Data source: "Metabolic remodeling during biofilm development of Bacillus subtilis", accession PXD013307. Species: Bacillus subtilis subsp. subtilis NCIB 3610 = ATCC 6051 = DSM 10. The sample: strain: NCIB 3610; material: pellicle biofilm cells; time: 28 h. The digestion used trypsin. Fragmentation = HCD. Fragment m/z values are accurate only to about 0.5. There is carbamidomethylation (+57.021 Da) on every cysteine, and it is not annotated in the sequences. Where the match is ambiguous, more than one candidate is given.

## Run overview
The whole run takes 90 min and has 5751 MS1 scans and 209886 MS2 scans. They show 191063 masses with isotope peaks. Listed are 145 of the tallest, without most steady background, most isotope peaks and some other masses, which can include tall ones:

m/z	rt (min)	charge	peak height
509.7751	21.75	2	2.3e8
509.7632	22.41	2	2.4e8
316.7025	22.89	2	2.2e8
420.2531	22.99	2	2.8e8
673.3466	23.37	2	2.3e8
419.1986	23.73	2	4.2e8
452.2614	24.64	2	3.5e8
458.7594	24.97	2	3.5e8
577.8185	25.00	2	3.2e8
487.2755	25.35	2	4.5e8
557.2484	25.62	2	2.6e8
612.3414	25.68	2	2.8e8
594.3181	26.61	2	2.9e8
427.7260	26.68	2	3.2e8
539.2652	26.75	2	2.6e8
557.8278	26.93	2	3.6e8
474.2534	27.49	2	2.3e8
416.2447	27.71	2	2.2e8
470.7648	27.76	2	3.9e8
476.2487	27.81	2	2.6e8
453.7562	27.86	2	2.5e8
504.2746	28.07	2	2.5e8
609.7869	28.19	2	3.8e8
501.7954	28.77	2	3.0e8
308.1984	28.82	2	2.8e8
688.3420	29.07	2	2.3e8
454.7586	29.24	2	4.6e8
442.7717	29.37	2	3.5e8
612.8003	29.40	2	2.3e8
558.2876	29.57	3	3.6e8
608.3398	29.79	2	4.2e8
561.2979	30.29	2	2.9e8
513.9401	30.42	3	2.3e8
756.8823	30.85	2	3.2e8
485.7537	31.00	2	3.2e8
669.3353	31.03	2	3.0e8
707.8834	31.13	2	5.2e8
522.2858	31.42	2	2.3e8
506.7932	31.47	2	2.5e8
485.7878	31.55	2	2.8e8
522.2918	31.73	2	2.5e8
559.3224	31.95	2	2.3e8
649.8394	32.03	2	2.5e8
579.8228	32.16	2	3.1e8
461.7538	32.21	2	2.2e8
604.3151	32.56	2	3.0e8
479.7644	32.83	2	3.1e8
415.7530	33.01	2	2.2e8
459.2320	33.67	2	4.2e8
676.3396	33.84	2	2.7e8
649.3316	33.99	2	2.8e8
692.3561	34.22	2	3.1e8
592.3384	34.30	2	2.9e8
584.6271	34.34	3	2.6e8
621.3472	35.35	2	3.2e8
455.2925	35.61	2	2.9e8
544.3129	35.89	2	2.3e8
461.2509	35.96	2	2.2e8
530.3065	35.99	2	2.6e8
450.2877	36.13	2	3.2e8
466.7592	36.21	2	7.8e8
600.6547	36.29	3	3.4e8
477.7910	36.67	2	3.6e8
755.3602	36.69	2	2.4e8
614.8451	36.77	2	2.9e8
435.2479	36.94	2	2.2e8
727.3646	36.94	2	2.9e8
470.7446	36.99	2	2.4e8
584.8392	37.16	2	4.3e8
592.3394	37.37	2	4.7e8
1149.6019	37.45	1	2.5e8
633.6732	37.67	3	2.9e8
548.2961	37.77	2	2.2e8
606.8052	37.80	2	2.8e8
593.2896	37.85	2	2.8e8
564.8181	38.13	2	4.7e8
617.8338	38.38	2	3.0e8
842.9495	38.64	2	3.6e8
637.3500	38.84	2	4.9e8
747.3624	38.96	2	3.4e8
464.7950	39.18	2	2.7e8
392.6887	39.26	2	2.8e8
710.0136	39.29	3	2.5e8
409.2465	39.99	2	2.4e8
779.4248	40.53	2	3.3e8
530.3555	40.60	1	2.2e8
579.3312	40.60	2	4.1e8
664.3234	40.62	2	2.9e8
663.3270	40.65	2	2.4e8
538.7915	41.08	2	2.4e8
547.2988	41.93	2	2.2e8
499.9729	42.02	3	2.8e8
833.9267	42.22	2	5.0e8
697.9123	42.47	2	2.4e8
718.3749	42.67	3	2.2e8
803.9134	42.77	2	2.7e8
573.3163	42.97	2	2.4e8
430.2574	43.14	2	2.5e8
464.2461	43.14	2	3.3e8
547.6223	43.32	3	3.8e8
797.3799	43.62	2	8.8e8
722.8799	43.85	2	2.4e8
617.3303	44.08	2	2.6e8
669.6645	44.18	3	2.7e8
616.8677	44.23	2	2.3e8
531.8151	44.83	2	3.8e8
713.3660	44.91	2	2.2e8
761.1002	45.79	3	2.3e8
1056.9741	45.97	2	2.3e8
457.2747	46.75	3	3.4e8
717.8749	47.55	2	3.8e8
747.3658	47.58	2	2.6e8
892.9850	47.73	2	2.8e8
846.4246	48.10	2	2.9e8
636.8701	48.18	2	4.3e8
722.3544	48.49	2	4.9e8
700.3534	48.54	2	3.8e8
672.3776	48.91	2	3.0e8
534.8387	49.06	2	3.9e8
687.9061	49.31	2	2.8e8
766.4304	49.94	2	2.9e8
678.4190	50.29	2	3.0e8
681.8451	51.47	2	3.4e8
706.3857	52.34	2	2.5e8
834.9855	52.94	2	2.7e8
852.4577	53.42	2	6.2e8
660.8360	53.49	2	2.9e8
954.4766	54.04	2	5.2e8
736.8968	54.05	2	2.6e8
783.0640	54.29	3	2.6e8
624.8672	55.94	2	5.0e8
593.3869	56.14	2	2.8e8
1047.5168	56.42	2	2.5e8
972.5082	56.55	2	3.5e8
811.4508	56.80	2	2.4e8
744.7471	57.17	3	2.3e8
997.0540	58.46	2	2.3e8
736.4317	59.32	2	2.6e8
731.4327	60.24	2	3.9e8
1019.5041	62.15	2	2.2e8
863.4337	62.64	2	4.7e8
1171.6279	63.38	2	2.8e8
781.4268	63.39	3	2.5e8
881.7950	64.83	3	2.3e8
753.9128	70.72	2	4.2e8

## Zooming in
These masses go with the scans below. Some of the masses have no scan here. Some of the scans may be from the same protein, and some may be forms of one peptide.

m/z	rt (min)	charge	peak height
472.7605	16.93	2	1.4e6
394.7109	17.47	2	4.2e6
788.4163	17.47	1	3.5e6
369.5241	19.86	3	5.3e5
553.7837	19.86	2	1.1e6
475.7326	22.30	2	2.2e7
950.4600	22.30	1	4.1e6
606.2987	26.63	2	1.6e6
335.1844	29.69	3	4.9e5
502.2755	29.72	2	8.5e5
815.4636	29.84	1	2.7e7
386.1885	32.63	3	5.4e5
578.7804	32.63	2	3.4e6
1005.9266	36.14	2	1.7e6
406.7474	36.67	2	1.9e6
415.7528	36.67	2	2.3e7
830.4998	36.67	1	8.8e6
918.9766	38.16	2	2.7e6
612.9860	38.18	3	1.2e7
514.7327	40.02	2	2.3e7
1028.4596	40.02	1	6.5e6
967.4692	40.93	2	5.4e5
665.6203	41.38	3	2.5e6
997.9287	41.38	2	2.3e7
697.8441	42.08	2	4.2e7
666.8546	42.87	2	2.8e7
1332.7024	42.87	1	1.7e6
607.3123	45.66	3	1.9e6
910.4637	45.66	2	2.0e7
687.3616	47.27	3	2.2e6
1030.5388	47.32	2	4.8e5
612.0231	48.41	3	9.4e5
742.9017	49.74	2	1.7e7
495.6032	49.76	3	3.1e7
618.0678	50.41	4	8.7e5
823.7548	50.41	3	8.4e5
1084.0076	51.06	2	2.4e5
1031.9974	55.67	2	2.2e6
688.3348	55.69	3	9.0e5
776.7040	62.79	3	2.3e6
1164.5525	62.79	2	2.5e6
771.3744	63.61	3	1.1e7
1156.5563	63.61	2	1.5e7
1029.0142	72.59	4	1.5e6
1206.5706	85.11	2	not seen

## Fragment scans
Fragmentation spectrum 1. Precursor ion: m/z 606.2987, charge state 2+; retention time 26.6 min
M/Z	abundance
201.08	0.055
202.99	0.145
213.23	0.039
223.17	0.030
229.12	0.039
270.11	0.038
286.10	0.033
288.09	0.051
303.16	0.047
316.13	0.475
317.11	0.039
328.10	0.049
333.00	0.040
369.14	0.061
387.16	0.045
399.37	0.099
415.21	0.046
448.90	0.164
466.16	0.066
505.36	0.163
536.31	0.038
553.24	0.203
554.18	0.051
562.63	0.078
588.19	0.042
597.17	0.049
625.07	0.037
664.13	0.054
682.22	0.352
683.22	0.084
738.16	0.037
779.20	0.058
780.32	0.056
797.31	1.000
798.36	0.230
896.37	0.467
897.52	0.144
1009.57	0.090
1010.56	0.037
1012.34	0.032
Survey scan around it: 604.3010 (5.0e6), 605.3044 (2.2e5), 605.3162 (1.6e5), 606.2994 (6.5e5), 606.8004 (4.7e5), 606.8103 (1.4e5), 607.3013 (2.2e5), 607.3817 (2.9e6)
Annotation: 303.16: y2; 466.16: y3; 553.24: y4; 682.22: y5; 797.31: y6; 399.37: y6++; 896.37: y7; 448.90: y7++; 1009.57: y8; 505.36: y8++; 562.63: y9++; 202.99: b2; 316.13: b3; 415.21: b4; 286.10: y2-NH3; 536.31: y4-NH3; 288.09: a3; 387.16: a4; 554.18: y4 isotope; 683.22: y5 isotope; 798.36: y6 isotope; 897.52: y7 isotope; 1010.56: y8 isotope
Proposed sequence: SDLVDESYKR
Certainty: near certain
Next best: none
Source protein: Glutamyl-tRNA(Gln) amidotransferase subunit A (gatA, O06491)

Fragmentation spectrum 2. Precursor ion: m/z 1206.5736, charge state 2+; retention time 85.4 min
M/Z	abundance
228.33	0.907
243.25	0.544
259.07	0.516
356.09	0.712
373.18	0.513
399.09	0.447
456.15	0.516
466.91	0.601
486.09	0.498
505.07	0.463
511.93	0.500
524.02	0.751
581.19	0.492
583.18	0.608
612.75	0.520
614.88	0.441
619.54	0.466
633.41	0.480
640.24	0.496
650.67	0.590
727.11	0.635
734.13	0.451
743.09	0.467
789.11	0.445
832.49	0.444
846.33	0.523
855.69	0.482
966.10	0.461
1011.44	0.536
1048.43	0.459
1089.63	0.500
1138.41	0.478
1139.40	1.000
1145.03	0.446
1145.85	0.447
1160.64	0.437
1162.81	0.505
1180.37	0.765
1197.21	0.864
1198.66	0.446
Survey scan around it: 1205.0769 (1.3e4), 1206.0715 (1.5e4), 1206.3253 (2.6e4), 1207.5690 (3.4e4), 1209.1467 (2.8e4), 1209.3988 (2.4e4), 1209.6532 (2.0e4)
Annotation: none
Proposed sequence: unknown

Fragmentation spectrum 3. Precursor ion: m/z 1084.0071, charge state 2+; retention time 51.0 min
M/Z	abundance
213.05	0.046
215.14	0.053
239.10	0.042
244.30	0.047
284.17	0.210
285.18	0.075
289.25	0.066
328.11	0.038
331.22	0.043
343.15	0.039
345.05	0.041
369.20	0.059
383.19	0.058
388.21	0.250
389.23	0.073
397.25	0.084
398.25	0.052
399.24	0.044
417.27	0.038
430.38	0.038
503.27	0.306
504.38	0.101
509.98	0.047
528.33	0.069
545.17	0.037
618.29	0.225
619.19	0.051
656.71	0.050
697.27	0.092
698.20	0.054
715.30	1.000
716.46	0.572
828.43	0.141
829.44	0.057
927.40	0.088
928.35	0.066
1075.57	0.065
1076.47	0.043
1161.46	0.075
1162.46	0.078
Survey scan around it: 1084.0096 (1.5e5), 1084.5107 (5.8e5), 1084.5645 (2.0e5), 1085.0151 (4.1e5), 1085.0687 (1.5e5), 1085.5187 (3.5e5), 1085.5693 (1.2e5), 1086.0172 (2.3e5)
Annotation: none
Proposed sequence: no reliable match

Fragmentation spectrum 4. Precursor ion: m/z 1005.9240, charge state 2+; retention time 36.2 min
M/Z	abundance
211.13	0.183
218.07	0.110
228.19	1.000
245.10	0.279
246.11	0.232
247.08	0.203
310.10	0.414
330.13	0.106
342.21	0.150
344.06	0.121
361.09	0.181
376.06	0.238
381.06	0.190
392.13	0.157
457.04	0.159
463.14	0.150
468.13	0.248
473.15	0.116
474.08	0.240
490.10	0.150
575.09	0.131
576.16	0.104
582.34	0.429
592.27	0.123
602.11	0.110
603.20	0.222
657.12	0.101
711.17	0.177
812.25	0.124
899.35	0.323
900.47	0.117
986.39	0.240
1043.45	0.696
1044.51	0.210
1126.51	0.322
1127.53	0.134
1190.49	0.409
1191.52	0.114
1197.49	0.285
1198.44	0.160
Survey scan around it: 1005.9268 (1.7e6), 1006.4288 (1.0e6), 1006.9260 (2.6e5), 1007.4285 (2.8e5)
Annotation: 310.10: y2; 381.06: y3; 468.13: y4; 582.34: y5; 711.17: y6; 812.25: y7; 899.35: y8; 986.39: y9; 1043.45: y10; 1190.49: y11; 228.19: b2; 474.08: b4; 603.20: b5; 211.13: b2-NH3; 342.21: b3-NH3; 457.04: b4-NH3; 575.09: a5; 900.47: y8 isotope; 1044.51: y10 isotope; 1191.52: y11 isotope
Proposed sequence: LNMDEFAM(ox)GSSTENSAYK
Certainty: near certain
Next best: none
Source protein: Glutamyl-tRNA(Gln) amidotransferase subunit A (gatA, O06491)

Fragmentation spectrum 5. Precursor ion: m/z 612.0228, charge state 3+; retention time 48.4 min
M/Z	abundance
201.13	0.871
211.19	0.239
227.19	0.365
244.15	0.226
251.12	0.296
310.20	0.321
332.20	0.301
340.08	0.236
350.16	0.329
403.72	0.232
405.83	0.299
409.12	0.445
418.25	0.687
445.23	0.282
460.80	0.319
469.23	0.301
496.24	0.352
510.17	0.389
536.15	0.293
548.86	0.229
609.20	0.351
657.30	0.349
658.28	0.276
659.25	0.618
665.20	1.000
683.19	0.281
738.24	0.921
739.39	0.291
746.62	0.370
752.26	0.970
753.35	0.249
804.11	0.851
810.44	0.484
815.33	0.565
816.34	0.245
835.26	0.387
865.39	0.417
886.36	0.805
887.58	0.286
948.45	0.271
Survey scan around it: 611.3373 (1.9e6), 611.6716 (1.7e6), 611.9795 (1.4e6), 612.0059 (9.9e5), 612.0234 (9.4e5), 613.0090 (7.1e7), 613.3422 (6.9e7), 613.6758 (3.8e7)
Annotation: none
Proposed sequence: no peptide assigned

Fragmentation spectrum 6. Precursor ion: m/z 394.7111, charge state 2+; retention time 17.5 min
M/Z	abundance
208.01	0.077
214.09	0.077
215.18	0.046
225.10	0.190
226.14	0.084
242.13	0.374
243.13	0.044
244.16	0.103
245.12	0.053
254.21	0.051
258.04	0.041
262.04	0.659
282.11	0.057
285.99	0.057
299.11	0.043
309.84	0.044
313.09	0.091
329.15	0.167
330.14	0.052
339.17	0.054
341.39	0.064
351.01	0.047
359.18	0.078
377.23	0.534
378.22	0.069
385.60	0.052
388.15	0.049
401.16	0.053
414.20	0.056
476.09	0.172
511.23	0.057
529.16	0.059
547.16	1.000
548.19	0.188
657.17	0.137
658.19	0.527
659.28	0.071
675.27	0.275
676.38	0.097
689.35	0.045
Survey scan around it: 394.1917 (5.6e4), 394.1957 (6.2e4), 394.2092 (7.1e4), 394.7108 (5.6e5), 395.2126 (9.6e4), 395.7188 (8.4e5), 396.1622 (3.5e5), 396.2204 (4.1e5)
Annotation: 262.04: y2; 377.23: y3; 476.09: y4; 547.16: y5; 675.27: y6; 242.13: b2; 313.09: b3; 529.16: y5-H2O; 657.17: y6-H2O; 658.19: y6-NH3; 329.15: y6-H2O++; 225.10: b2-NH3; 214.09: a2; 385.60: prec-H2O++; 378.22: y3 isotope; 548.19: y5 isotope; 659.28: y6-NH3 isotope; 676.38: y6 isotope
Proposed sequence: IQAVDDK
Certainty: near certain
Next best: none
Source protein: Glutamyl-tRNA(Gln) amidotransferase subunit A (gatA, O06491)

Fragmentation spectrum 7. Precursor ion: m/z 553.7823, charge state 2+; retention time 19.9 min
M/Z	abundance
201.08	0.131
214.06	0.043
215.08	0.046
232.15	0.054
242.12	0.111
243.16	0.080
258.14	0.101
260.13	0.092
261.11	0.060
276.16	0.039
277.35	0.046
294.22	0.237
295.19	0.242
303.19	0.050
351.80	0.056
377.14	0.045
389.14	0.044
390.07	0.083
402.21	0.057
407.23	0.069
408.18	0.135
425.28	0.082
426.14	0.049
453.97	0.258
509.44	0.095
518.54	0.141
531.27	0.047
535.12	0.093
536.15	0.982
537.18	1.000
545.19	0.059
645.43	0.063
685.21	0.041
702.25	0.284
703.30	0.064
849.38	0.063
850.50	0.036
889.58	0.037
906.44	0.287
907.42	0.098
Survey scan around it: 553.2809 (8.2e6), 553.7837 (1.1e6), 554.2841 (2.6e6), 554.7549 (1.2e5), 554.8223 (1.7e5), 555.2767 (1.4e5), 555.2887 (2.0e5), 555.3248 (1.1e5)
Annotation: 303.19: y2; 402.21: y3; 531.27: y4; 645.43: y5; 702.25: y6; 351.80: y6++; 849.38: y7; 425.28: y7++; 906.44: y8; 453.97: y8++; 518.54: y9++; 201.08: b2; 258.14: b3; 685.21: y6-NH3; 889.58: y8-NH3; 509.44: y9-H2O++; 377.14: a4; 703.30: y6 isotope; 850.50: y7 isotope; 907.42: y8 isotope
Proposed sequence: AEGFGNEVKR
Certainty: near certain
Next best: none
Source protein: Glutamyl-tRNA(Gln) amidotransferase subunit A (gatA, O06491)

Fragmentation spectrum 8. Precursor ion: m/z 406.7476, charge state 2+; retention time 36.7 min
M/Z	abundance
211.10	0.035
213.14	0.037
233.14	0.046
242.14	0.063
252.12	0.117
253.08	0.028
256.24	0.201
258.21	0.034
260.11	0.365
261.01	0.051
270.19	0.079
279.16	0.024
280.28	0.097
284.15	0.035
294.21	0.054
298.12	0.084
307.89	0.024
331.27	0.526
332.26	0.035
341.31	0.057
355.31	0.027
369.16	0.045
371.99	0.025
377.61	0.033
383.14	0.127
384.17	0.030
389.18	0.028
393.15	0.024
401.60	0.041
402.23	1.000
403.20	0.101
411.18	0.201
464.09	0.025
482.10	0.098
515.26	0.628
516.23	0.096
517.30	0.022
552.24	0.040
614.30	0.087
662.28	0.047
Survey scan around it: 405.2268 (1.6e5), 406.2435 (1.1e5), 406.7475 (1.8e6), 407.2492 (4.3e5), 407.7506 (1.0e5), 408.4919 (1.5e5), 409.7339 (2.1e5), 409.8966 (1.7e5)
Annotation: 260.11: y2; 331.27: y3; 402.23: y4; 515.26: y5; 614.30: y6; 298.12: b3; 411.18: b4; 482.10: b5; 242.14: y2-H2O; 393.15: b4-H2O; 383.14: a4; 403.20: y4 isotope; 516.23: y5 isotope
Proposed sequence: ES(-h2o)VLAALK
Certainty: toss-up
Next best: E(-h2o)SVLAALK - long shot
Source protein: Glutamyl-tRNA(Gln) amidotransferase subunit A (gatA, O06491)

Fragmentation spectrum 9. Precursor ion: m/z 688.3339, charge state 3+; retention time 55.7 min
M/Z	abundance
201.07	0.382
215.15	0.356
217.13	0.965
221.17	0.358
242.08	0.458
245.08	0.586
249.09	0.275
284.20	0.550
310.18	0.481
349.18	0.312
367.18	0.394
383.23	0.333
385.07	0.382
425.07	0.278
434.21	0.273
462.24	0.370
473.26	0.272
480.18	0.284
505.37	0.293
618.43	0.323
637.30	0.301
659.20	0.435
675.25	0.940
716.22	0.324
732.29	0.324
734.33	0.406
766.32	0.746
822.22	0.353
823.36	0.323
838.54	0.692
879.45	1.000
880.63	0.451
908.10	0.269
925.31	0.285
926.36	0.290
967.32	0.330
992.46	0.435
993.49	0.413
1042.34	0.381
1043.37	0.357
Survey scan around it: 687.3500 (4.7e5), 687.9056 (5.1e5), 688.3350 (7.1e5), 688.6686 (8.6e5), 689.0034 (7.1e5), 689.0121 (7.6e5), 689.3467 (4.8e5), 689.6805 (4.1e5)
Annotation: 310.18: y2; 473.26: y3; 659.20: y5; 822.22: y6; 1042.34: y8; 245.08: b2; 734.33: b7; 217.13: a2
Proposed sequence: IMLGTFALSSGYYDAYYK
Certainty: very likely
Next best: none
Source protein: Glutamyl-tRNA(Gln) amidotransferase subunit A (gatA, O06491)

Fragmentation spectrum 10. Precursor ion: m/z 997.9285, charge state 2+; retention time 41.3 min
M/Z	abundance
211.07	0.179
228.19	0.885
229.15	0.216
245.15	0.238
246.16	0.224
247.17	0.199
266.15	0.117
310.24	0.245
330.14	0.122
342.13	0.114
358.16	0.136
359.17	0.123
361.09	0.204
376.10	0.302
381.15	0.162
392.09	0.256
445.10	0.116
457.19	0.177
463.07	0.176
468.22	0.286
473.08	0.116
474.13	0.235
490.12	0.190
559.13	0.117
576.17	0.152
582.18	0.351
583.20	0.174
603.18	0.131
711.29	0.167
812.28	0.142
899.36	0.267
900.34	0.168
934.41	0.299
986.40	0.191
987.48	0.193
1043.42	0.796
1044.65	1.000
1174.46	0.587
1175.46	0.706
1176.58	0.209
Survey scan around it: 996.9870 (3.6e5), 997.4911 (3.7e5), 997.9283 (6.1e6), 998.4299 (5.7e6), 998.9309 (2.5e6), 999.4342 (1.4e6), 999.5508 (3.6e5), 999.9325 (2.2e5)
Compared with scan 4, this peptide measures about 15.99 Da lighter. Shared peaks include scan 4's y3, y4, y5, y6, y7, y8, y9 and y10. Shifted by that mass: that scan's y11 to 1174.46.
Annotation: 310.24: y2; 381.15: y3; 468.22: y4; 582.18: y5; 711.29: y6; 812.28: y7; 899.36: y8; 986.40: y9; 1043.42: y10; 1174.46: y11; 228.19: b2; 359.17: b3; 474.13: b4; 603.18: b5; 211.07: b2-NH3; 342.13: b3-NH3; 457.19: b4-NH3; 934.41: b8-H2O; 583.20: y5 isotope; 900.34: y8 isotope
Proposed sequence: LNMDEFAMGSSTENSAYK
Certainty: near certain
Next best: none
Source protein: Glutamyl-tRNA(Gln) amidotransferase subunit A (gatA, O06491)

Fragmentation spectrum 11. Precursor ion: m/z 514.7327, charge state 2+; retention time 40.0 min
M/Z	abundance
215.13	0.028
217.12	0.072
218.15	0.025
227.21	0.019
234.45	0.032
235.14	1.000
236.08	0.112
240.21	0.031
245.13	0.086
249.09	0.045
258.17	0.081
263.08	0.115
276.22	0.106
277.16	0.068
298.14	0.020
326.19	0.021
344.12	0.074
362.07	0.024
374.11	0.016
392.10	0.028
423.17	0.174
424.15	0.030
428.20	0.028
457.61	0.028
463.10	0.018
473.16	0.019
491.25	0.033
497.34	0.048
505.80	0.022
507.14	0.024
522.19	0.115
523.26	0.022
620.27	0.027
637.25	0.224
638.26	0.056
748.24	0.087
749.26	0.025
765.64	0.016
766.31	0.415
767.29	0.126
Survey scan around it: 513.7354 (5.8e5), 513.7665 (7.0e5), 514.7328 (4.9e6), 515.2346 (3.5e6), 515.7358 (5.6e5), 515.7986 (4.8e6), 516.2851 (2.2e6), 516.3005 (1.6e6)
Annotation: 276.22: y2; 423.17: y3; 522.19: y4; 637.25: y5; 766.31: y6; 263.08: b2; 392.10: b3; 507.14: b4; 258.17: y2-H2O; 620.27: y5-NH3; 748.24: y6-H2O; 245.13: b2-H2O; 374.11: b3-H2O; 235.14: a2; 505.80: prec-H2O++; 424.15: y3 isotope; 523.26: y4 isotope; 638.26: y5 isotope; 767.29: y6 isotope
Proposed sequence: DFEDVFEK
Certainty: near certain
Next best: none
Source protein: Glutamyl-tRNA(Gln) amidotransferase subunit A (gatA, O06491)

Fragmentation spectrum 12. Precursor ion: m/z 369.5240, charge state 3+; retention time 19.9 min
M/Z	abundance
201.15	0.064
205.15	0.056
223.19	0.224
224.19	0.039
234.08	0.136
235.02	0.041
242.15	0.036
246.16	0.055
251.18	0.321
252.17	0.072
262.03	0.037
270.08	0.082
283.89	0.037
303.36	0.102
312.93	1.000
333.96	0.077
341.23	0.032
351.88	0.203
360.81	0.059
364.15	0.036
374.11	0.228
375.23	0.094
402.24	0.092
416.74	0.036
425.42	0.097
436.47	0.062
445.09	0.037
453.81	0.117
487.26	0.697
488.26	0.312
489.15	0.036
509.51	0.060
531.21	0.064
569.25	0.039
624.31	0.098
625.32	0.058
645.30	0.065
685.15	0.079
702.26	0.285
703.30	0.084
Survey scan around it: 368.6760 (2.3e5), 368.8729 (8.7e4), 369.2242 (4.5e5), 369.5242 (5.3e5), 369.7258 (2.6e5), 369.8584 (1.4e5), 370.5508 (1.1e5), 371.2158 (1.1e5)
Same neutral mass as scan 7, in a different charge state and at about the same time. Recurring here: scan 7's y2, y3, y4, y5, y6, y6++, y7++ and y8++.
Annotation: 303.36: y2; 402.24: y3; 531.21: y4; 645.30: y5; 702.26: y6; 351.88: y6++; 425.42: y7++; 453.81: y8++; 201.15: b2; 703.30: y6 isotope
Proposed sequence: AEGFGNEVKR
Certainty: near certain
Next best: none
Source protein: Glutamyl-tRNA(Gln) amidotransferase subunit A (gatA, O06491)

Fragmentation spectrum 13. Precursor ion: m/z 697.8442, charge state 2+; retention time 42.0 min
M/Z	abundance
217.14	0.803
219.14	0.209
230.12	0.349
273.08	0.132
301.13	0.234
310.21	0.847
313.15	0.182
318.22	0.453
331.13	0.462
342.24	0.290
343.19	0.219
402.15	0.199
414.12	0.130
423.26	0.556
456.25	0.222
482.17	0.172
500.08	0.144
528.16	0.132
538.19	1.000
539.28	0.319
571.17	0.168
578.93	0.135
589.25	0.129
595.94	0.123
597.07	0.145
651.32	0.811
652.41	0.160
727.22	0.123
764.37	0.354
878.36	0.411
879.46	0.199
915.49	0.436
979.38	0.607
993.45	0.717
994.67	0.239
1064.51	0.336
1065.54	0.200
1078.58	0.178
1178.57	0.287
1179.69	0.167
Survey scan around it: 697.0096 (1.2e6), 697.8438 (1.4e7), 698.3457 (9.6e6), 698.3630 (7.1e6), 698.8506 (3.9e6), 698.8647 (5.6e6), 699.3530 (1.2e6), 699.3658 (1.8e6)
Annotation: 310.21: y2; 423.26: y3; 538.19: y4; 651.32: y5; 764.37: y6; 878.36: y7; 993.45: y8; 1064.51: y9; 1178.57: y10; 217.14: b2; 331.13: b3; 402.15: b4; 313.15: b3-H2O; 500.08: b5-NH3; 727.22: b7-NH3; 539.28: y4 isotope; 652.41: y5 isotope; 879.46: y7 isotope; 1065.54: y9 isotope; 1179.69: y10 isotope
Proposed sequence: TDNADNLIDLYK
Certainty: near certain
Next best: none
Source protein: Glutamyl-tRNA(Gln) amidotransferase subunit A (gatA, O06491)

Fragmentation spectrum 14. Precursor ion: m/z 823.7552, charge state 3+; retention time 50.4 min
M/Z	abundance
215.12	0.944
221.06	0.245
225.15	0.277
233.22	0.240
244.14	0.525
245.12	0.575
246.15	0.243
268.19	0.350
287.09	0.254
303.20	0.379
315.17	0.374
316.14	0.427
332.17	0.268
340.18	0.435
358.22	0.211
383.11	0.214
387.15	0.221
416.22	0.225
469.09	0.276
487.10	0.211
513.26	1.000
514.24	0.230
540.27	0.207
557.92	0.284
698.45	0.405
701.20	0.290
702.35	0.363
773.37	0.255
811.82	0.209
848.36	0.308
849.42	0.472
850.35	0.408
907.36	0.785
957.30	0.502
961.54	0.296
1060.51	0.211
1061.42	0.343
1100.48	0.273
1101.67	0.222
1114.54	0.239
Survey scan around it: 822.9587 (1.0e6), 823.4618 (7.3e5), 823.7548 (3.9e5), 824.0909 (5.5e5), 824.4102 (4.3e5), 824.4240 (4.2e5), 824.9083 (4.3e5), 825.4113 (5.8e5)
Annotation: 303.20: y3; 416.22: y4; 513.26: y5; 701.20: y7; 848.36: y8; 961.54: y9; 849.42: y16++; 907.36: y17++; 358.22: b3; 487.10: b4; 698.45: b13++; 225.15: b2-H2O; 469.09: b4-H2O; 540.27: b5-H2O; 215.12: a2; 557.92: b5 or y11-NH3++; 811.82: b15++ or y15-H2O++; 1114.54: y21++ or y11-NH3; 514.24: y5 isotope
Proposed sequence: ELDEAVDGRSEHGLLFGMPIGVK
Certainty: near certain
Next best: none
Source protein: Glutamyl-tRNA(Gln) amidotransferase subunit A (gatA, O06491)

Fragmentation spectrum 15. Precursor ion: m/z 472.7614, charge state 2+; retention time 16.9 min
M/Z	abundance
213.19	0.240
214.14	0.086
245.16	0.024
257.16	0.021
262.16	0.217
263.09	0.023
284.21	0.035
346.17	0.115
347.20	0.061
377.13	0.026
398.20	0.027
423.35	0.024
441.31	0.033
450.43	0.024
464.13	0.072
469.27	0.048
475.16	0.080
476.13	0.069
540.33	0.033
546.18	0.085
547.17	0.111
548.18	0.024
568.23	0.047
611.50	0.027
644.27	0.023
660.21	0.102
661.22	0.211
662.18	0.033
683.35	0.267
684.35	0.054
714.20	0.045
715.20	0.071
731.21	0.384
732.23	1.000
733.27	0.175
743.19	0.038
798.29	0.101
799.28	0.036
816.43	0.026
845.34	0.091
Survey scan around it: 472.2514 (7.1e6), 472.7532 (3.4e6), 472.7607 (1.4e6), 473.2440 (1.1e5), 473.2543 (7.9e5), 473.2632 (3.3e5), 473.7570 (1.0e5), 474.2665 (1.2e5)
Compared with scan 6, the neutral mass is about 156.10 Da heavier. Shared peaks include scan 6's y2, y3 and y5. Moved by the same mass: scan 6's b2 to 398.20 (b3 here), b3 to 469.27 (b4 here).
Annotation: 262.16: y2; 377.13: y3; 547.17: y5; 398.20: b3; 469.27: b4; 568.23: b5; 683.35: b6; 798.29: b7; 540.33: a5; 548.18: y5 isotope; 684.35: b6 isotope; 799.28: b7 isotope
Proposed sequence: RIQAVDDK
Certainty: near certain
Next best: none
Source protein: Glutamyl-tRNA(Gln) amidotransferase subunit A (gatA, O06491)

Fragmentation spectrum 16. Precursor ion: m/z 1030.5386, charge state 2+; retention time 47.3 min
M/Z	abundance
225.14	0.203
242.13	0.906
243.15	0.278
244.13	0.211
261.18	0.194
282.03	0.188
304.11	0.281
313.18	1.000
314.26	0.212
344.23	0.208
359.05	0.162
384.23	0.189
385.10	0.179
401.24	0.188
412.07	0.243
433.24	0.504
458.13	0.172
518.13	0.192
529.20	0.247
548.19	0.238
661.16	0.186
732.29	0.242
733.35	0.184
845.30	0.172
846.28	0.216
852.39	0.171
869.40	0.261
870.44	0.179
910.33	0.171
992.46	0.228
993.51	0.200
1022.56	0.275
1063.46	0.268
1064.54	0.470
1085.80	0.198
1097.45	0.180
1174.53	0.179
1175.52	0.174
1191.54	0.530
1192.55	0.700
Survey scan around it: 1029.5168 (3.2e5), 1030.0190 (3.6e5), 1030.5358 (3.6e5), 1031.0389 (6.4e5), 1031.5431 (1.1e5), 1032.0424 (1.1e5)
Annotation: 304.11: y2; 433.24: y3; 548.19: y4; 661.16: y5; 732.29: y6; 845.30: y7; 992.46: y8; 1063.46: y9; 1191.54: y10; 242.13: b2; 313.18: b3; 412.07: b4; 869.40: b8; 1174.53: y10-NH3; 225.14: b2-NH3; 852.39: b8-NH3; 384.23: a4; 870.44: b8 isotope
Proposed sequence: IQAVDDKVQAFLALDEER
Certainty: near certain
Next best: none
Source protein: Glutamyl-tRNA(Gln) amidotransferase subunit A (gatA, O06491)

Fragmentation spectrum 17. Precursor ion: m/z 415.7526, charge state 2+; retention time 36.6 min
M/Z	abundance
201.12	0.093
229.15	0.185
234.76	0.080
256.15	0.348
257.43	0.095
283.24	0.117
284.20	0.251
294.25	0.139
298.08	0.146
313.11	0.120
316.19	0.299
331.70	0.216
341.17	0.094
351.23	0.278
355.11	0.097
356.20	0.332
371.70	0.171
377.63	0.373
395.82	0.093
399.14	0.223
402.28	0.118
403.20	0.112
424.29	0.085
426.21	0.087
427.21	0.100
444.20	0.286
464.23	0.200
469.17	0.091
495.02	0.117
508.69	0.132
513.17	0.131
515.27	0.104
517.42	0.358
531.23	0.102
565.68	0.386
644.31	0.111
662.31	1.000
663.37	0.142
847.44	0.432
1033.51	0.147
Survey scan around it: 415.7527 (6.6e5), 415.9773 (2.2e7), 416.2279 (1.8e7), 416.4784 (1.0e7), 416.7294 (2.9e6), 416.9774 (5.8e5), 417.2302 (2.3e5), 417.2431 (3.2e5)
Annotation: 402.28: y4; 515.27: y5; 351.23: y7++; 316.19: b3; 313.11: y3-H2O; 298.08: b3-H2O
Proposed sequence: ESVLAALK
Certainty: very likely
Next best: none
Source protein: Glutamyl-tRNA(Gln) amidotransferase subunit A (gatA, O06491)

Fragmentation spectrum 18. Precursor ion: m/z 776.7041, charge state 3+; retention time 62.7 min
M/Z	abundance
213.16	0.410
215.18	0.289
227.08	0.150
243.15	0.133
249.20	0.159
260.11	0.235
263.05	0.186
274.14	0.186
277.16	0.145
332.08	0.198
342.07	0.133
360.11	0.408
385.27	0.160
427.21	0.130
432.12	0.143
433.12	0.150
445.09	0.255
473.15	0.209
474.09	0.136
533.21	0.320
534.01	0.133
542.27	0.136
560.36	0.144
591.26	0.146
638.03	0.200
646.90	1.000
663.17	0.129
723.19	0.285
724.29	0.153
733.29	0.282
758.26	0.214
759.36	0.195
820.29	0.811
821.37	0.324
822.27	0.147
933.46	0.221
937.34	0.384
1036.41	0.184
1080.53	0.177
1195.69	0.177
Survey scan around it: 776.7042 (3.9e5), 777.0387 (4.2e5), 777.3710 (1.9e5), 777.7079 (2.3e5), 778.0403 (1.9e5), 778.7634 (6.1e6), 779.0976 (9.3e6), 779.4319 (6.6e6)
Annotation: 260.11: y2; 432.12: y4; 533.21: y5; 733.29: y7; 820.29: y8; 933.46: y9; 1080.53: y10; 1195.69: y11; 646.90: y12++; 263.05: b2; 723.19: b7; 937.34: b9; 1036.41: b10; 243.15: y2-NH3; 332.08: b3-H2O; 433.12: b4-H2O; 534.01: y5 isotope; 724.29: b7 isotope; 821.37: y8 isotope
Proposed sequence: M(ox)DSTSANVDVPDFLSSLTGDIK
Certainty: near certain
Next best: none
Source protein: Glutamyl-tRNA(Gln) amidotransferase subunit A (gatA, O06491)

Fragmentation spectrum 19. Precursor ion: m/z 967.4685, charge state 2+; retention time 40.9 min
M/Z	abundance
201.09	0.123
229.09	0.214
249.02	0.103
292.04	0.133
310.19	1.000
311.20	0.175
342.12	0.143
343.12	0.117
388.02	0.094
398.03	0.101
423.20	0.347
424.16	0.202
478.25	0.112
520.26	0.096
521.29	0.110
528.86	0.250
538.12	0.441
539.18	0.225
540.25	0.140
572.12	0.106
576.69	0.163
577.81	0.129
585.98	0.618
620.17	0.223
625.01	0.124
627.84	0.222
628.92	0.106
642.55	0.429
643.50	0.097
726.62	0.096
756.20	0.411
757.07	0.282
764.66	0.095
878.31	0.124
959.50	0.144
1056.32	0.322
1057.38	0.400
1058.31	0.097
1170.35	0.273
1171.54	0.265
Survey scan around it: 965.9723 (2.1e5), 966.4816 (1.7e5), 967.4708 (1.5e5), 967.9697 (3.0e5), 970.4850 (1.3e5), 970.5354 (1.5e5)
Relative to scan 13, this peptide measures about 539.25 Da heavier. The peaks in common include that scan's y2, y3, y4 and y7. Moved by the same mass: that scan's b2 to 756.20 (b6 here).
Annotation: 310.19: y2; 423.20: y3; 538.12: y4; 878.31: y7; 756.20: b6; 1056.32: b9; 528.86: b9++; 1170.35: b10; 585.98: b10++; 292.04: y2-H2O
Proposed sequence: YGYRTDNADNLIDLYK
Certainty: near certain
Next best: none
Source protein: Glutamyl-tRNA(Gln) amidotransferase subunit A (gatA, O06491)

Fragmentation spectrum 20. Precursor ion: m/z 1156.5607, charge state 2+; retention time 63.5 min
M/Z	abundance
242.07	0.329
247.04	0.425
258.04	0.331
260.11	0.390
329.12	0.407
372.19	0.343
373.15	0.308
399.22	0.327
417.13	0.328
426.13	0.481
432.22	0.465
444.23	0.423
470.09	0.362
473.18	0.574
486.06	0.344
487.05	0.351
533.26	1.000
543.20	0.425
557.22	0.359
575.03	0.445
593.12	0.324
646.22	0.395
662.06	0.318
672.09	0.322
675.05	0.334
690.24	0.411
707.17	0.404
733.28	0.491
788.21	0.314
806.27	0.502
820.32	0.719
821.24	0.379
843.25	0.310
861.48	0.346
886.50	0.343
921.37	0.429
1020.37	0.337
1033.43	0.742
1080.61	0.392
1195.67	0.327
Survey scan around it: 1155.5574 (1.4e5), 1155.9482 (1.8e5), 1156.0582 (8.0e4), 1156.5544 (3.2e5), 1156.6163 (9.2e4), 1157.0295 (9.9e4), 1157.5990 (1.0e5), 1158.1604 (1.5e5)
Against scan 18, the neutral mass is about 15.98 Da lighter. Recurring here: that scan's y2, y4, y5, y7, y8, y10 and y11. Shifted by that mass: that scan's b2 to 247.04, b7 to 707.17, b9 to 921.37, b10 to 1020.37.
Annotation: 260.11: y2; 432.22: y4; 533.26: y5; 646.22: y6; 733.28: y7; 820.32: y8; 1080.61: y10; 1195.67: y11; 1033.43: y20++; 247.04: b2; 593.12: b6; 707.17: b7; 806.27: b8; 921.37: b9; 1020.37: b10; 417.13: b4-H2O; 821.24: y8 isotope
Proposed sequence: MDSTSANVDVPDFLSSLTGDIK
Certainty: very likely
Next best: none
Source protein: Glutamyl-tRNA(Gln) amidotransferase subunit A (gatA, O06491)

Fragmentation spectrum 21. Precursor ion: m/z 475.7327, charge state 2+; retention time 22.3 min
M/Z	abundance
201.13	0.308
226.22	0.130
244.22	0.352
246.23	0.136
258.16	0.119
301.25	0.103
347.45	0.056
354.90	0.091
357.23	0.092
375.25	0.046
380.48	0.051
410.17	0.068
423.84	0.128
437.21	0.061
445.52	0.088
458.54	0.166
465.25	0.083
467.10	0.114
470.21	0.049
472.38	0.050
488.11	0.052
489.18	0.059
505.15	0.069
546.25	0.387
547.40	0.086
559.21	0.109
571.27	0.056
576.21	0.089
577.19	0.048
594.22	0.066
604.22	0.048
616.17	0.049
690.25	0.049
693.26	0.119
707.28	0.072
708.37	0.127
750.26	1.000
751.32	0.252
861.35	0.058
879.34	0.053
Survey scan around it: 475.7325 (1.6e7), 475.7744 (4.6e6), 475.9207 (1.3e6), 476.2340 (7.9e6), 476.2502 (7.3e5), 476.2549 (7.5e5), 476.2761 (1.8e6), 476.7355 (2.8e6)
Relative to scan 7, this peptide measures about 156.10 Da lighter. The peaks in common include that scan's b2 and b3. Shifted by that mass: scan 7's y3 to 246.23 (y2 here), y4 to 375.25 (y3 here), y5 to 489.18 (y4 here), y6 to 546.25 (y5 here), y7 to 693.26 (y6 here).
Annotation: 246.23: y2; 375.25: y3; 489.18: y4; 546.25: y5; 693.26: y6; 347.45: y6++; 750.26: y7; 879.34: y8; 201.13: b2; 258.16: b3; 576.21: b6; 357.23: y3-H2O; 861.35: y8-H2O; 559.21: b6-NH3; 547.40: y5 isotope; 751.32: y7 isotope
Proposed sequence: AEGFGNEVK
Certainty: near certain
Next best: none
Source protein: Glutamyl-tRNA(Gln) amidotransferase subunit A (gatA, O06491)

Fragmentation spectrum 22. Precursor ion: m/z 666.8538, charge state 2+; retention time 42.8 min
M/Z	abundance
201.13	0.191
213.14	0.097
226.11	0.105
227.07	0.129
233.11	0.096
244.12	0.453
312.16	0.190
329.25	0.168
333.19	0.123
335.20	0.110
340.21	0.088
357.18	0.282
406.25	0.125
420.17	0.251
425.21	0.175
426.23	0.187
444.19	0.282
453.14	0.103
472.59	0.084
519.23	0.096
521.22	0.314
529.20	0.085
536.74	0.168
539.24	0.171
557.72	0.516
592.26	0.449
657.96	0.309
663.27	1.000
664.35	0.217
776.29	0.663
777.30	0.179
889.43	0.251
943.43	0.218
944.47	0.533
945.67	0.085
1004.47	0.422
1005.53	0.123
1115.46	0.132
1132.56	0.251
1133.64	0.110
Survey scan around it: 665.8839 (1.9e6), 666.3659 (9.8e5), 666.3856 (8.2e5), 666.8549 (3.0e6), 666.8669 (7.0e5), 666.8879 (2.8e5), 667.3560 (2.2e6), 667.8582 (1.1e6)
Annotation: 333.19: y3; 420.17: y4; 521.22: y5; 592.26: y6; 663.27: y7; 776.29: y8; 889.43: y9; 1004.47: y10; 1132.56: y11; 201.13: b2; 329.25: b3; 444.19: b4; 557.72: y11-H2O++; 312.16: b3-NH3; 426.23: b4-H2O; 539.24: b5-H2O; 529.20: a5; 657.96: prec-H2O++; 664.35: y7 isotope; 777.30: y8 isotope; 1005.53: y10 isotope; 1133.64: y11 isotope
Proposed sequence: SIQDLIAATSGEK
Certainty: near certain
Next best: none
Source protein: Branched-chain amino acid permease BcaP (bcaP, O07576)

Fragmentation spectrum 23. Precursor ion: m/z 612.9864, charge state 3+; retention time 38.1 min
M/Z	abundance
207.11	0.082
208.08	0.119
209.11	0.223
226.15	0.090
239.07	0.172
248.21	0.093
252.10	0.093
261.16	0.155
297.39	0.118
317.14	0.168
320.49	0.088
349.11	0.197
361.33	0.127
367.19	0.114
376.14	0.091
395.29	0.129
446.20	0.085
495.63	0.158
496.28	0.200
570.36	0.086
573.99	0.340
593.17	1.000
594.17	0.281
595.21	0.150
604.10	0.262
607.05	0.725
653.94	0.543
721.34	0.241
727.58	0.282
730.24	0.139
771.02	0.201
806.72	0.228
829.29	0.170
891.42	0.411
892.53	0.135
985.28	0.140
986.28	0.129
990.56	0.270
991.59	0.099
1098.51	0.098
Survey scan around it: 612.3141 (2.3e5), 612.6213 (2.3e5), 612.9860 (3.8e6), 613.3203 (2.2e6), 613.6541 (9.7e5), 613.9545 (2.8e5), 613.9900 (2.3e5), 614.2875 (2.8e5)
Annotation: 395.29: y3; 496.28: y4; 593.17: y5; 721.34: y6; 361.33: y6++; 891.42: y8; 446.20: y8++; 990.56: y9; 495.63: y9++; 573.99: y11++; 653.94: y12++; 727.58: y13++; 771.02: y14++; 806.72: y15++; 570.36: y16+++; 226.15: b2; 208.08: b2-H2O; 209.11: b2-NH3; 367.19: b4-NH3; 730.24: b7-H2O; 829.29: b8-H2O; 1098.51: b11-H2O; 297.39: y5++ or b3; 607.05: prec-H2O+++; 594.17: y5 isotope; 892.53: y8 isotope; 991.59: y9 isotope
Proposed sequence: QPASFCGVVGLKPTYGR
Certainty: near certain
Next best: none
Source protein: Glutamyl-tRNA(Gln) amidotransferase subunit A (gatA, O06491)

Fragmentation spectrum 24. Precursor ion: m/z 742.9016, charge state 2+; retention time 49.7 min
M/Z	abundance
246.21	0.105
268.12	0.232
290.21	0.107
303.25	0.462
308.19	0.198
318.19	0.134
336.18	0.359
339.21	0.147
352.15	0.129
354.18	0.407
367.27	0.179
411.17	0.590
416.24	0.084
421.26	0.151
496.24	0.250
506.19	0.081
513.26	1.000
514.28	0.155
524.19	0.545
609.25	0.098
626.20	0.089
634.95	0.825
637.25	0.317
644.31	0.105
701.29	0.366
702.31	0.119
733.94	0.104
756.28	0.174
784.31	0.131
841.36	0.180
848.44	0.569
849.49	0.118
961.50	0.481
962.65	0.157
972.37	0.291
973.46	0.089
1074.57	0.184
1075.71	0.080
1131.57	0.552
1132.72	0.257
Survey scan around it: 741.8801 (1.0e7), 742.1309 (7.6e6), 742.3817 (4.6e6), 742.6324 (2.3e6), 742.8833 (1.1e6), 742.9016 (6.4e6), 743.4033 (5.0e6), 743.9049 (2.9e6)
Compared with scan 14, the neutral mass is about 984.46 Da lighter. Recurring here: scan 14's y3, y4, y5, y7, y8 and y9.
Annotation: 246.21: y2; 303.25: y3; 416.24: y4; 513.26: y5; 644.31: y6; 701.29: y7; 848.44: y8; 961.50: y9; 1074.57: y10; 1131.57: y11; 634.95: y12++; 354.18: b3; 411.17: b4; 524.19: b5; 637.25: b6; 784.31: b7; 841.36: b8; 421.26: b8++; 972.37: b9; 506.19: b5-H2O; 609.25: a6; 496.24: a5 or y5-NH3; 733.94: prec-H2O++; 514.28: y5 isotope; 702.31: y7 isotope; 849.49: y8 isotope; 962.65: y9 isotope; 973.46: b9 isotope; 1075.71: y10 isotope; 1132.72: y11 isotope
Proposed sequence: SEHGLLFGMPIGVK
Certainty: near certain
Next best: none
Source protein: Glutamyl-tRNA(Gln) amidotransferase subunit A (gatA, O06491)

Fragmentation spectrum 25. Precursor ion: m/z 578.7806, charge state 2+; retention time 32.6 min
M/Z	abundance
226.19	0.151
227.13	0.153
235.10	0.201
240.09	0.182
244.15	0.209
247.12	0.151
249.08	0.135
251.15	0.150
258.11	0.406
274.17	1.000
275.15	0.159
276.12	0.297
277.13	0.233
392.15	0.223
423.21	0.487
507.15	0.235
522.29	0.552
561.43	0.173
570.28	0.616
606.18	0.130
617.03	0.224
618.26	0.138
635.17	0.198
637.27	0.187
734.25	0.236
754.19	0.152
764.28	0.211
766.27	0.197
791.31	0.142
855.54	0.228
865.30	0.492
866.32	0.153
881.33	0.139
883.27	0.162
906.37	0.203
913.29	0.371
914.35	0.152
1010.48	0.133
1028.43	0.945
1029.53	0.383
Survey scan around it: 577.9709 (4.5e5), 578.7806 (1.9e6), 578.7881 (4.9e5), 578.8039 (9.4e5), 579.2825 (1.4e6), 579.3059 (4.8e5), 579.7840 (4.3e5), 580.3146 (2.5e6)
Against scan 11, the neutral mass is about 128.10 Da heavier. The peaks in common include scan 11's y2, y3, y4, y5 and y6. Moved by the same mass: that scan's b4 to 635.17 (b5 here).
Annotation: 276.12: y2; 423.21: y3; 522.29: y4; 637.27: y5; 766.27: y6; 913.29: y7; 1028.43: y8; 244.15: b2; 635.17: b5; 734.25: b6; 881.33: b7; 1010.48: b8; 258.11: y2-H2O; 227.13: b2-NH3; 914.35: y7 isotope; 1029.53: y8 isotope
Proposed sequence: KDFEDVFEK
Certainty: near certain
Next best: none
Source protein: Glutamyl-tRNA(Gln) amidotransferase subunit A (gatA, O06491)

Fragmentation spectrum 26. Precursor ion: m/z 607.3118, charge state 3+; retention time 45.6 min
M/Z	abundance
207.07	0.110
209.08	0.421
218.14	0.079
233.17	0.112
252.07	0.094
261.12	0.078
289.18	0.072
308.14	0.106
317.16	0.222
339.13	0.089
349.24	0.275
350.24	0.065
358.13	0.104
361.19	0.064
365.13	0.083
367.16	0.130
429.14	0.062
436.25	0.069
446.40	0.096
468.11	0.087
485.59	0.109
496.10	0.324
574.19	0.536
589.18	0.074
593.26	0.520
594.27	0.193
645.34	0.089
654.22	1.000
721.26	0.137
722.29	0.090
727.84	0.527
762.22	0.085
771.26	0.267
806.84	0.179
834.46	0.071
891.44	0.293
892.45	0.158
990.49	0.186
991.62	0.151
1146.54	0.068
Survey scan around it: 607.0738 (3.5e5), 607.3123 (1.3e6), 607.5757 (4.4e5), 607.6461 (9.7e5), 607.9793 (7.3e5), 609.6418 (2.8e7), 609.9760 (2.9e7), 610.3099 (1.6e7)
Relative to scan 23, the neutral mass is about 17.02 Da lighter. Shared peaks include that scan's y6++, y8, y8++, y9, y11++, y13++, y14++ and y15++. Moved by the same mass: scan 23's b2 to 209.08.
Annotation: 496.10: y4; 593.26: y5; 721.26: y6; 361.19: y6++; 834.46: y7; 891.44: y8; 446.40: y8++; 990.49: y9; 1146.54: y11; 574.19: y11++; 436.25: y12+++; 727.84: y13++; 771.26: y14++; 806.84: y15++; 209.08: b2; 367.16: b4; 252.07: a3; 339.13: a4; 645.34: y12-NH3++ or y12-H2O++; 594.27: y5 isotope; 892.45: y8 isotope
Proposed sequence: (pyro)-QPASFCGVVGLKPTYGR
Certainty: near certain
Next best: none
Source protein: Glutamyl-tRNA(Gln) amidotransferase subunit A (gatA, O06491)

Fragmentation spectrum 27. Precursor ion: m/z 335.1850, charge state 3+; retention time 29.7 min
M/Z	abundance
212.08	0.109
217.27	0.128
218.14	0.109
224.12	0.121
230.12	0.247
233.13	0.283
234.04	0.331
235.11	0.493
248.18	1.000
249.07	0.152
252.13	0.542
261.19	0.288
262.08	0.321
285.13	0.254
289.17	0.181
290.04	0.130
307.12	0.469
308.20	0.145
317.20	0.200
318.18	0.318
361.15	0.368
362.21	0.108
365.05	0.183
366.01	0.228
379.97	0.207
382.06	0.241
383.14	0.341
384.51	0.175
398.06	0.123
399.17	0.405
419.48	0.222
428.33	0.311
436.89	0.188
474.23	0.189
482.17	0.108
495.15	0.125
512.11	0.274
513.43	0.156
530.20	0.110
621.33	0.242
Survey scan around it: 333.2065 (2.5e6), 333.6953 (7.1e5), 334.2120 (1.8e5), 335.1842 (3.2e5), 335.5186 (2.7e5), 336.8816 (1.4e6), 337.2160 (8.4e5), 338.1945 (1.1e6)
Annotation: 248.18: y2; 361.15: y3; 474.23: y4; 621.33: y5; 379.97: y6++; 436.89: y7++; 383.14: b3; 530.20: b4; 230.12: y2-H2O; 365.05: b3-H2O; 512.11: b4-H2O; 362.21: y3 isotope
Proposed sequence: MNHFLLTK
Certainty: near certain
Next best: none
Source protein: Uncharacterized protein YydC (yydC, Q45599)

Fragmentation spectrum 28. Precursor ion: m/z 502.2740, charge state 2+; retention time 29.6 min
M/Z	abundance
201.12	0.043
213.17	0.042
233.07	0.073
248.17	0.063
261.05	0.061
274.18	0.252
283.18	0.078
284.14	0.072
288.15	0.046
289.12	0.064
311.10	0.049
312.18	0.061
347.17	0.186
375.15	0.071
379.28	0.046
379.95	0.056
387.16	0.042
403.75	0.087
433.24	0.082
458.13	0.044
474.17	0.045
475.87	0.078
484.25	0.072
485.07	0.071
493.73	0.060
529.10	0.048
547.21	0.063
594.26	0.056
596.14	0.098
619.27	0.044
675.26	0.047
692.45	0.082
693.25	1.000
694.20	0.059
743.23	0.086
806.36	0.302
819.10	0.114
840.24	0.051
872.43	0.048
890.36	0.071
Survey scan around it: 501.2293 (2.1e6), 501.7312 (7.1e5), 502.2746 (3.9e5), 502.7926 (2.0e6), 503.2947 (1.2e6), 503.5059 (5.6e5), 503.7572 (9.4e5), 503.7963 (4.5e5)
Annotation: 248.17: y2; 872.43: y7
Proposed sequence: MNHFLLTK
Certainty: very likely
Next best: none
Source protein: Uncharacterized protein YydC (yydC, Q45599)

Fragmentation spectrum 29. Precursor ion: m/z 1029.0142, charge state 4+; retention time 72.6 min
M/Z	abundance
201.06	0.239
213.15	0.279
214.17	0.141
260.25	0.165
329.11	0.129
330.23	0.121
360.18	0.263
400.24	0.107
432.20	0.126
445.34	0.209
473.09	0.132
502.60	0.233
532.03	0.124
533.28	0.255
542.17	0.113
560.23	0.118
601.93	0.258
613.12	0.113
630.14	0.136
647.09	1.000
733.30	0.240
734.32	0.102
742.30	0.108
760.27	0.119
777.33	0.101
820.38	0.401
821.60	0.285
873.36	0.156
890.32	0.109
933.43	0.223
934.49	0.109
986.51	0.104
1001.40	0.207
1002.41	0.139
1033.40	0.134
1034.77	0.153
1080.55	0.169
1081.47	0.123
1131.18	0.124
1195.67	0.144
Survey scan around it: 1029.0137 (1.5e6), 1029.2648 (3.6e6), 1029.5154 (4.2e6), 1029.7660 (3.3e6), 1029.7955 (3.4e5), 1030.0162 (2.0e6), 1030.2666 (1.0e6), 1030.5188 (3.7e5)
Against scan 20, this peptide measures about 1800.92 Da heavier. The peaks in common include scan 20's y2, y4, y5, y7, y8, y10, y11 and y20++.
Annotation: 260.25: y2; 432.20: y4; 533.28: y5; 733.30: y7; 820.38: y8; 933.43: y9; 1080.55: y10; 1195.67: y11; 647.09: y12++; 1033.40: y20++; 201.06: b2; 445.34: b4; 630.14: b6; 777.33: b7; 890.32: b8; 542.17: b5-NH3; 613.12: b6-NH3; 760.27: b7-NH3; 873.36: b8-NH3; 986.51: b9-NH3; 734.32: y7 isotope; 934.49: y9 isotope; 1081.47: y10 isotope
Proposed sequence: TVEDNAFLLQAISGVDKMDSTSANVDVPDFLSSLTGDIK
Certainty: very likely
Next best: none
Source protein: Glutamyl-tRNA(Gln) amidotransferase subunit A (gatA, O06491)

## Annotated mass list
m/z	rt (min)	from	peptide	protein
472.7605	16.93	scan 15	RIQAVDDK	gatA
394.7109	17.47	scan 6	IQAVDDK	gatA
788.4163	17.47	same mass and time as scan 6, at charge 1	IQAVDDK	gatA
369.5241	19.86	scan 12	AEGFGNEVKR	gatA
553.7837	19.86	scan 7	AEGFGNEVKR	gatA
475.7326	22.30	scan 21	AEGFGNEVK	gatA
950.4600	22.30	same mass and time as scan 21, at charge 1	AEGFGNEVK	gatA
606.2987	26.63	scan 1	SDLVDESYKR	gatA
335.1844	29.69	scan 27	MNHFLLTK	yydC
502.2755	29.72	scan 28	MNHFLLTK	yydC
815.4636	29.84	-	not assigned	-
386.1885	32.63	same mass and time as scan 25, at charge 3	KDFEDVFEK	gatA
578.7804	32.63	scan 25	KDFEDVFEK	gatA
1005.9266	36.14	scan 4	LNMDEFAM(ox)GSSTENSAYK	gatA
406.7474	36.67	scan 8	ES(-h2o)VLAALK (site uncertain)	gatA
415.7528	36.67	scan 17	ESVLAALK	gatA
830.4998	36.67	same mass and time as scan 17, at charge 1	ESVLAALK	gatA
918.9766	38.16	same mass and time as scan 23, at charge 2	QPASFCGVVGLKPTYGR	gatA
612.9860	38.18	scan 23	QPASFCGVVGLKPTYGR	gatA
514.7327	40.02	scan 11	DFEDVFEK	gatA
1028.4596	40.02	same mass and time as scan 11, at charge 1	DFEDVFEK	gatA
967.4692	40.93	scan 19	YGYRTDNADNLIDLYK	gatA
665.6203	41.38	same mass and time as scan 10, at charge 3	LNMDEFAMGSSTENSAYK	gatA
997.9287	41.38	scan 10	LNMDEFAMGSSTENSAYK	gatA
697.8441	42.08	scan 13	TDNADNLIDLYK	gatA
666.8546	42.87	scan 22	SIQDLIAATSGEK	bcaP
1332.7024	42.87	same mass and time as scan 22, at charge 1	SIQDLIAATSGEK	bcaP
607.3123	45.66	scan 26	(pyro)-QPASFCGVVGLKPTYGR	gatA
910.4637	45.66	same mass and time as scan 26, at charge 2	(pyro)-QPASFCGVVGLKPTYGR	gatA
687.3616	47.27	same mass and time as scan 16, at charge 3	IQAVDDKVQAFLALDEER	gatA
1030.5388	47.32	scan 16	IQAVDDKVQAFLALDEER	gatA
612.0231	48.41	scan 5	not assigned	-
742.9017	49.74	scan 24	SEHGLLFGMPIGVK	gatA
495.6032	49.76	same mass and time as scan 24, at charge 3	SEHGLLFGMPIGVK	gatA
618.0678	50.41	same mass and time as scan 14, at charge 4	ELDEAVDGRSEHGLLFGMPIGVK	gatA
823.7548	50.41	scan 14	ELDEAVDGRSEHGLLFGMPIGVK	gatA
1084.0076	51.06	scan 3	not assigned	-
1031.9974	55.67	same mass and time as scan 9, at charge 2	IMLGTFALSSGYYDAYYK	gatA
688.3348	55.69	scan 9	IMLGTFALSSGYYDAYYK	gatA
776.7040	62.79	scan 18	M(ox)DSTSANVDVPDFLSSLTGDIK	gatA
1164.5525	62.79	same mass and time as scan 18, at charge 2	M(ox)DSTSANVDVPDFLSSLTGDIK	gatA
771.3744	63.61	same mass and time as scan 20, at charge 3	MDSTSANVDVPDFLSSLTGDIK	gatA
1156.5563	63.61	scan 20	MDSTSANVDVPDFLSSLTGDIK	gatA
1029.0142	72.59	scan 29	TVEDNAFLLQAISGVDKMDSTSANVDVPDFLSSLTGDIK	gatA
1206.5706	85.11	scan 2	not assigned	-

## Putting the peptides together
- Scans 1, 4, 6, 7, 8, 9, 10, 11, 12, 13, 14, 15, 16, 17, 18, 19, 20, 21, 23, 24, 25, 26 and 29: 18 peptides of Glutamyl-tRNA(Gln) amidotransferase subunit A (gatA, O06491). These scans cover residues 23-50, 57-79, 122-139, 181-197, 219-257, 278-285, 329-344, 348-357, 359-376 and 387-395 of its 485 residues.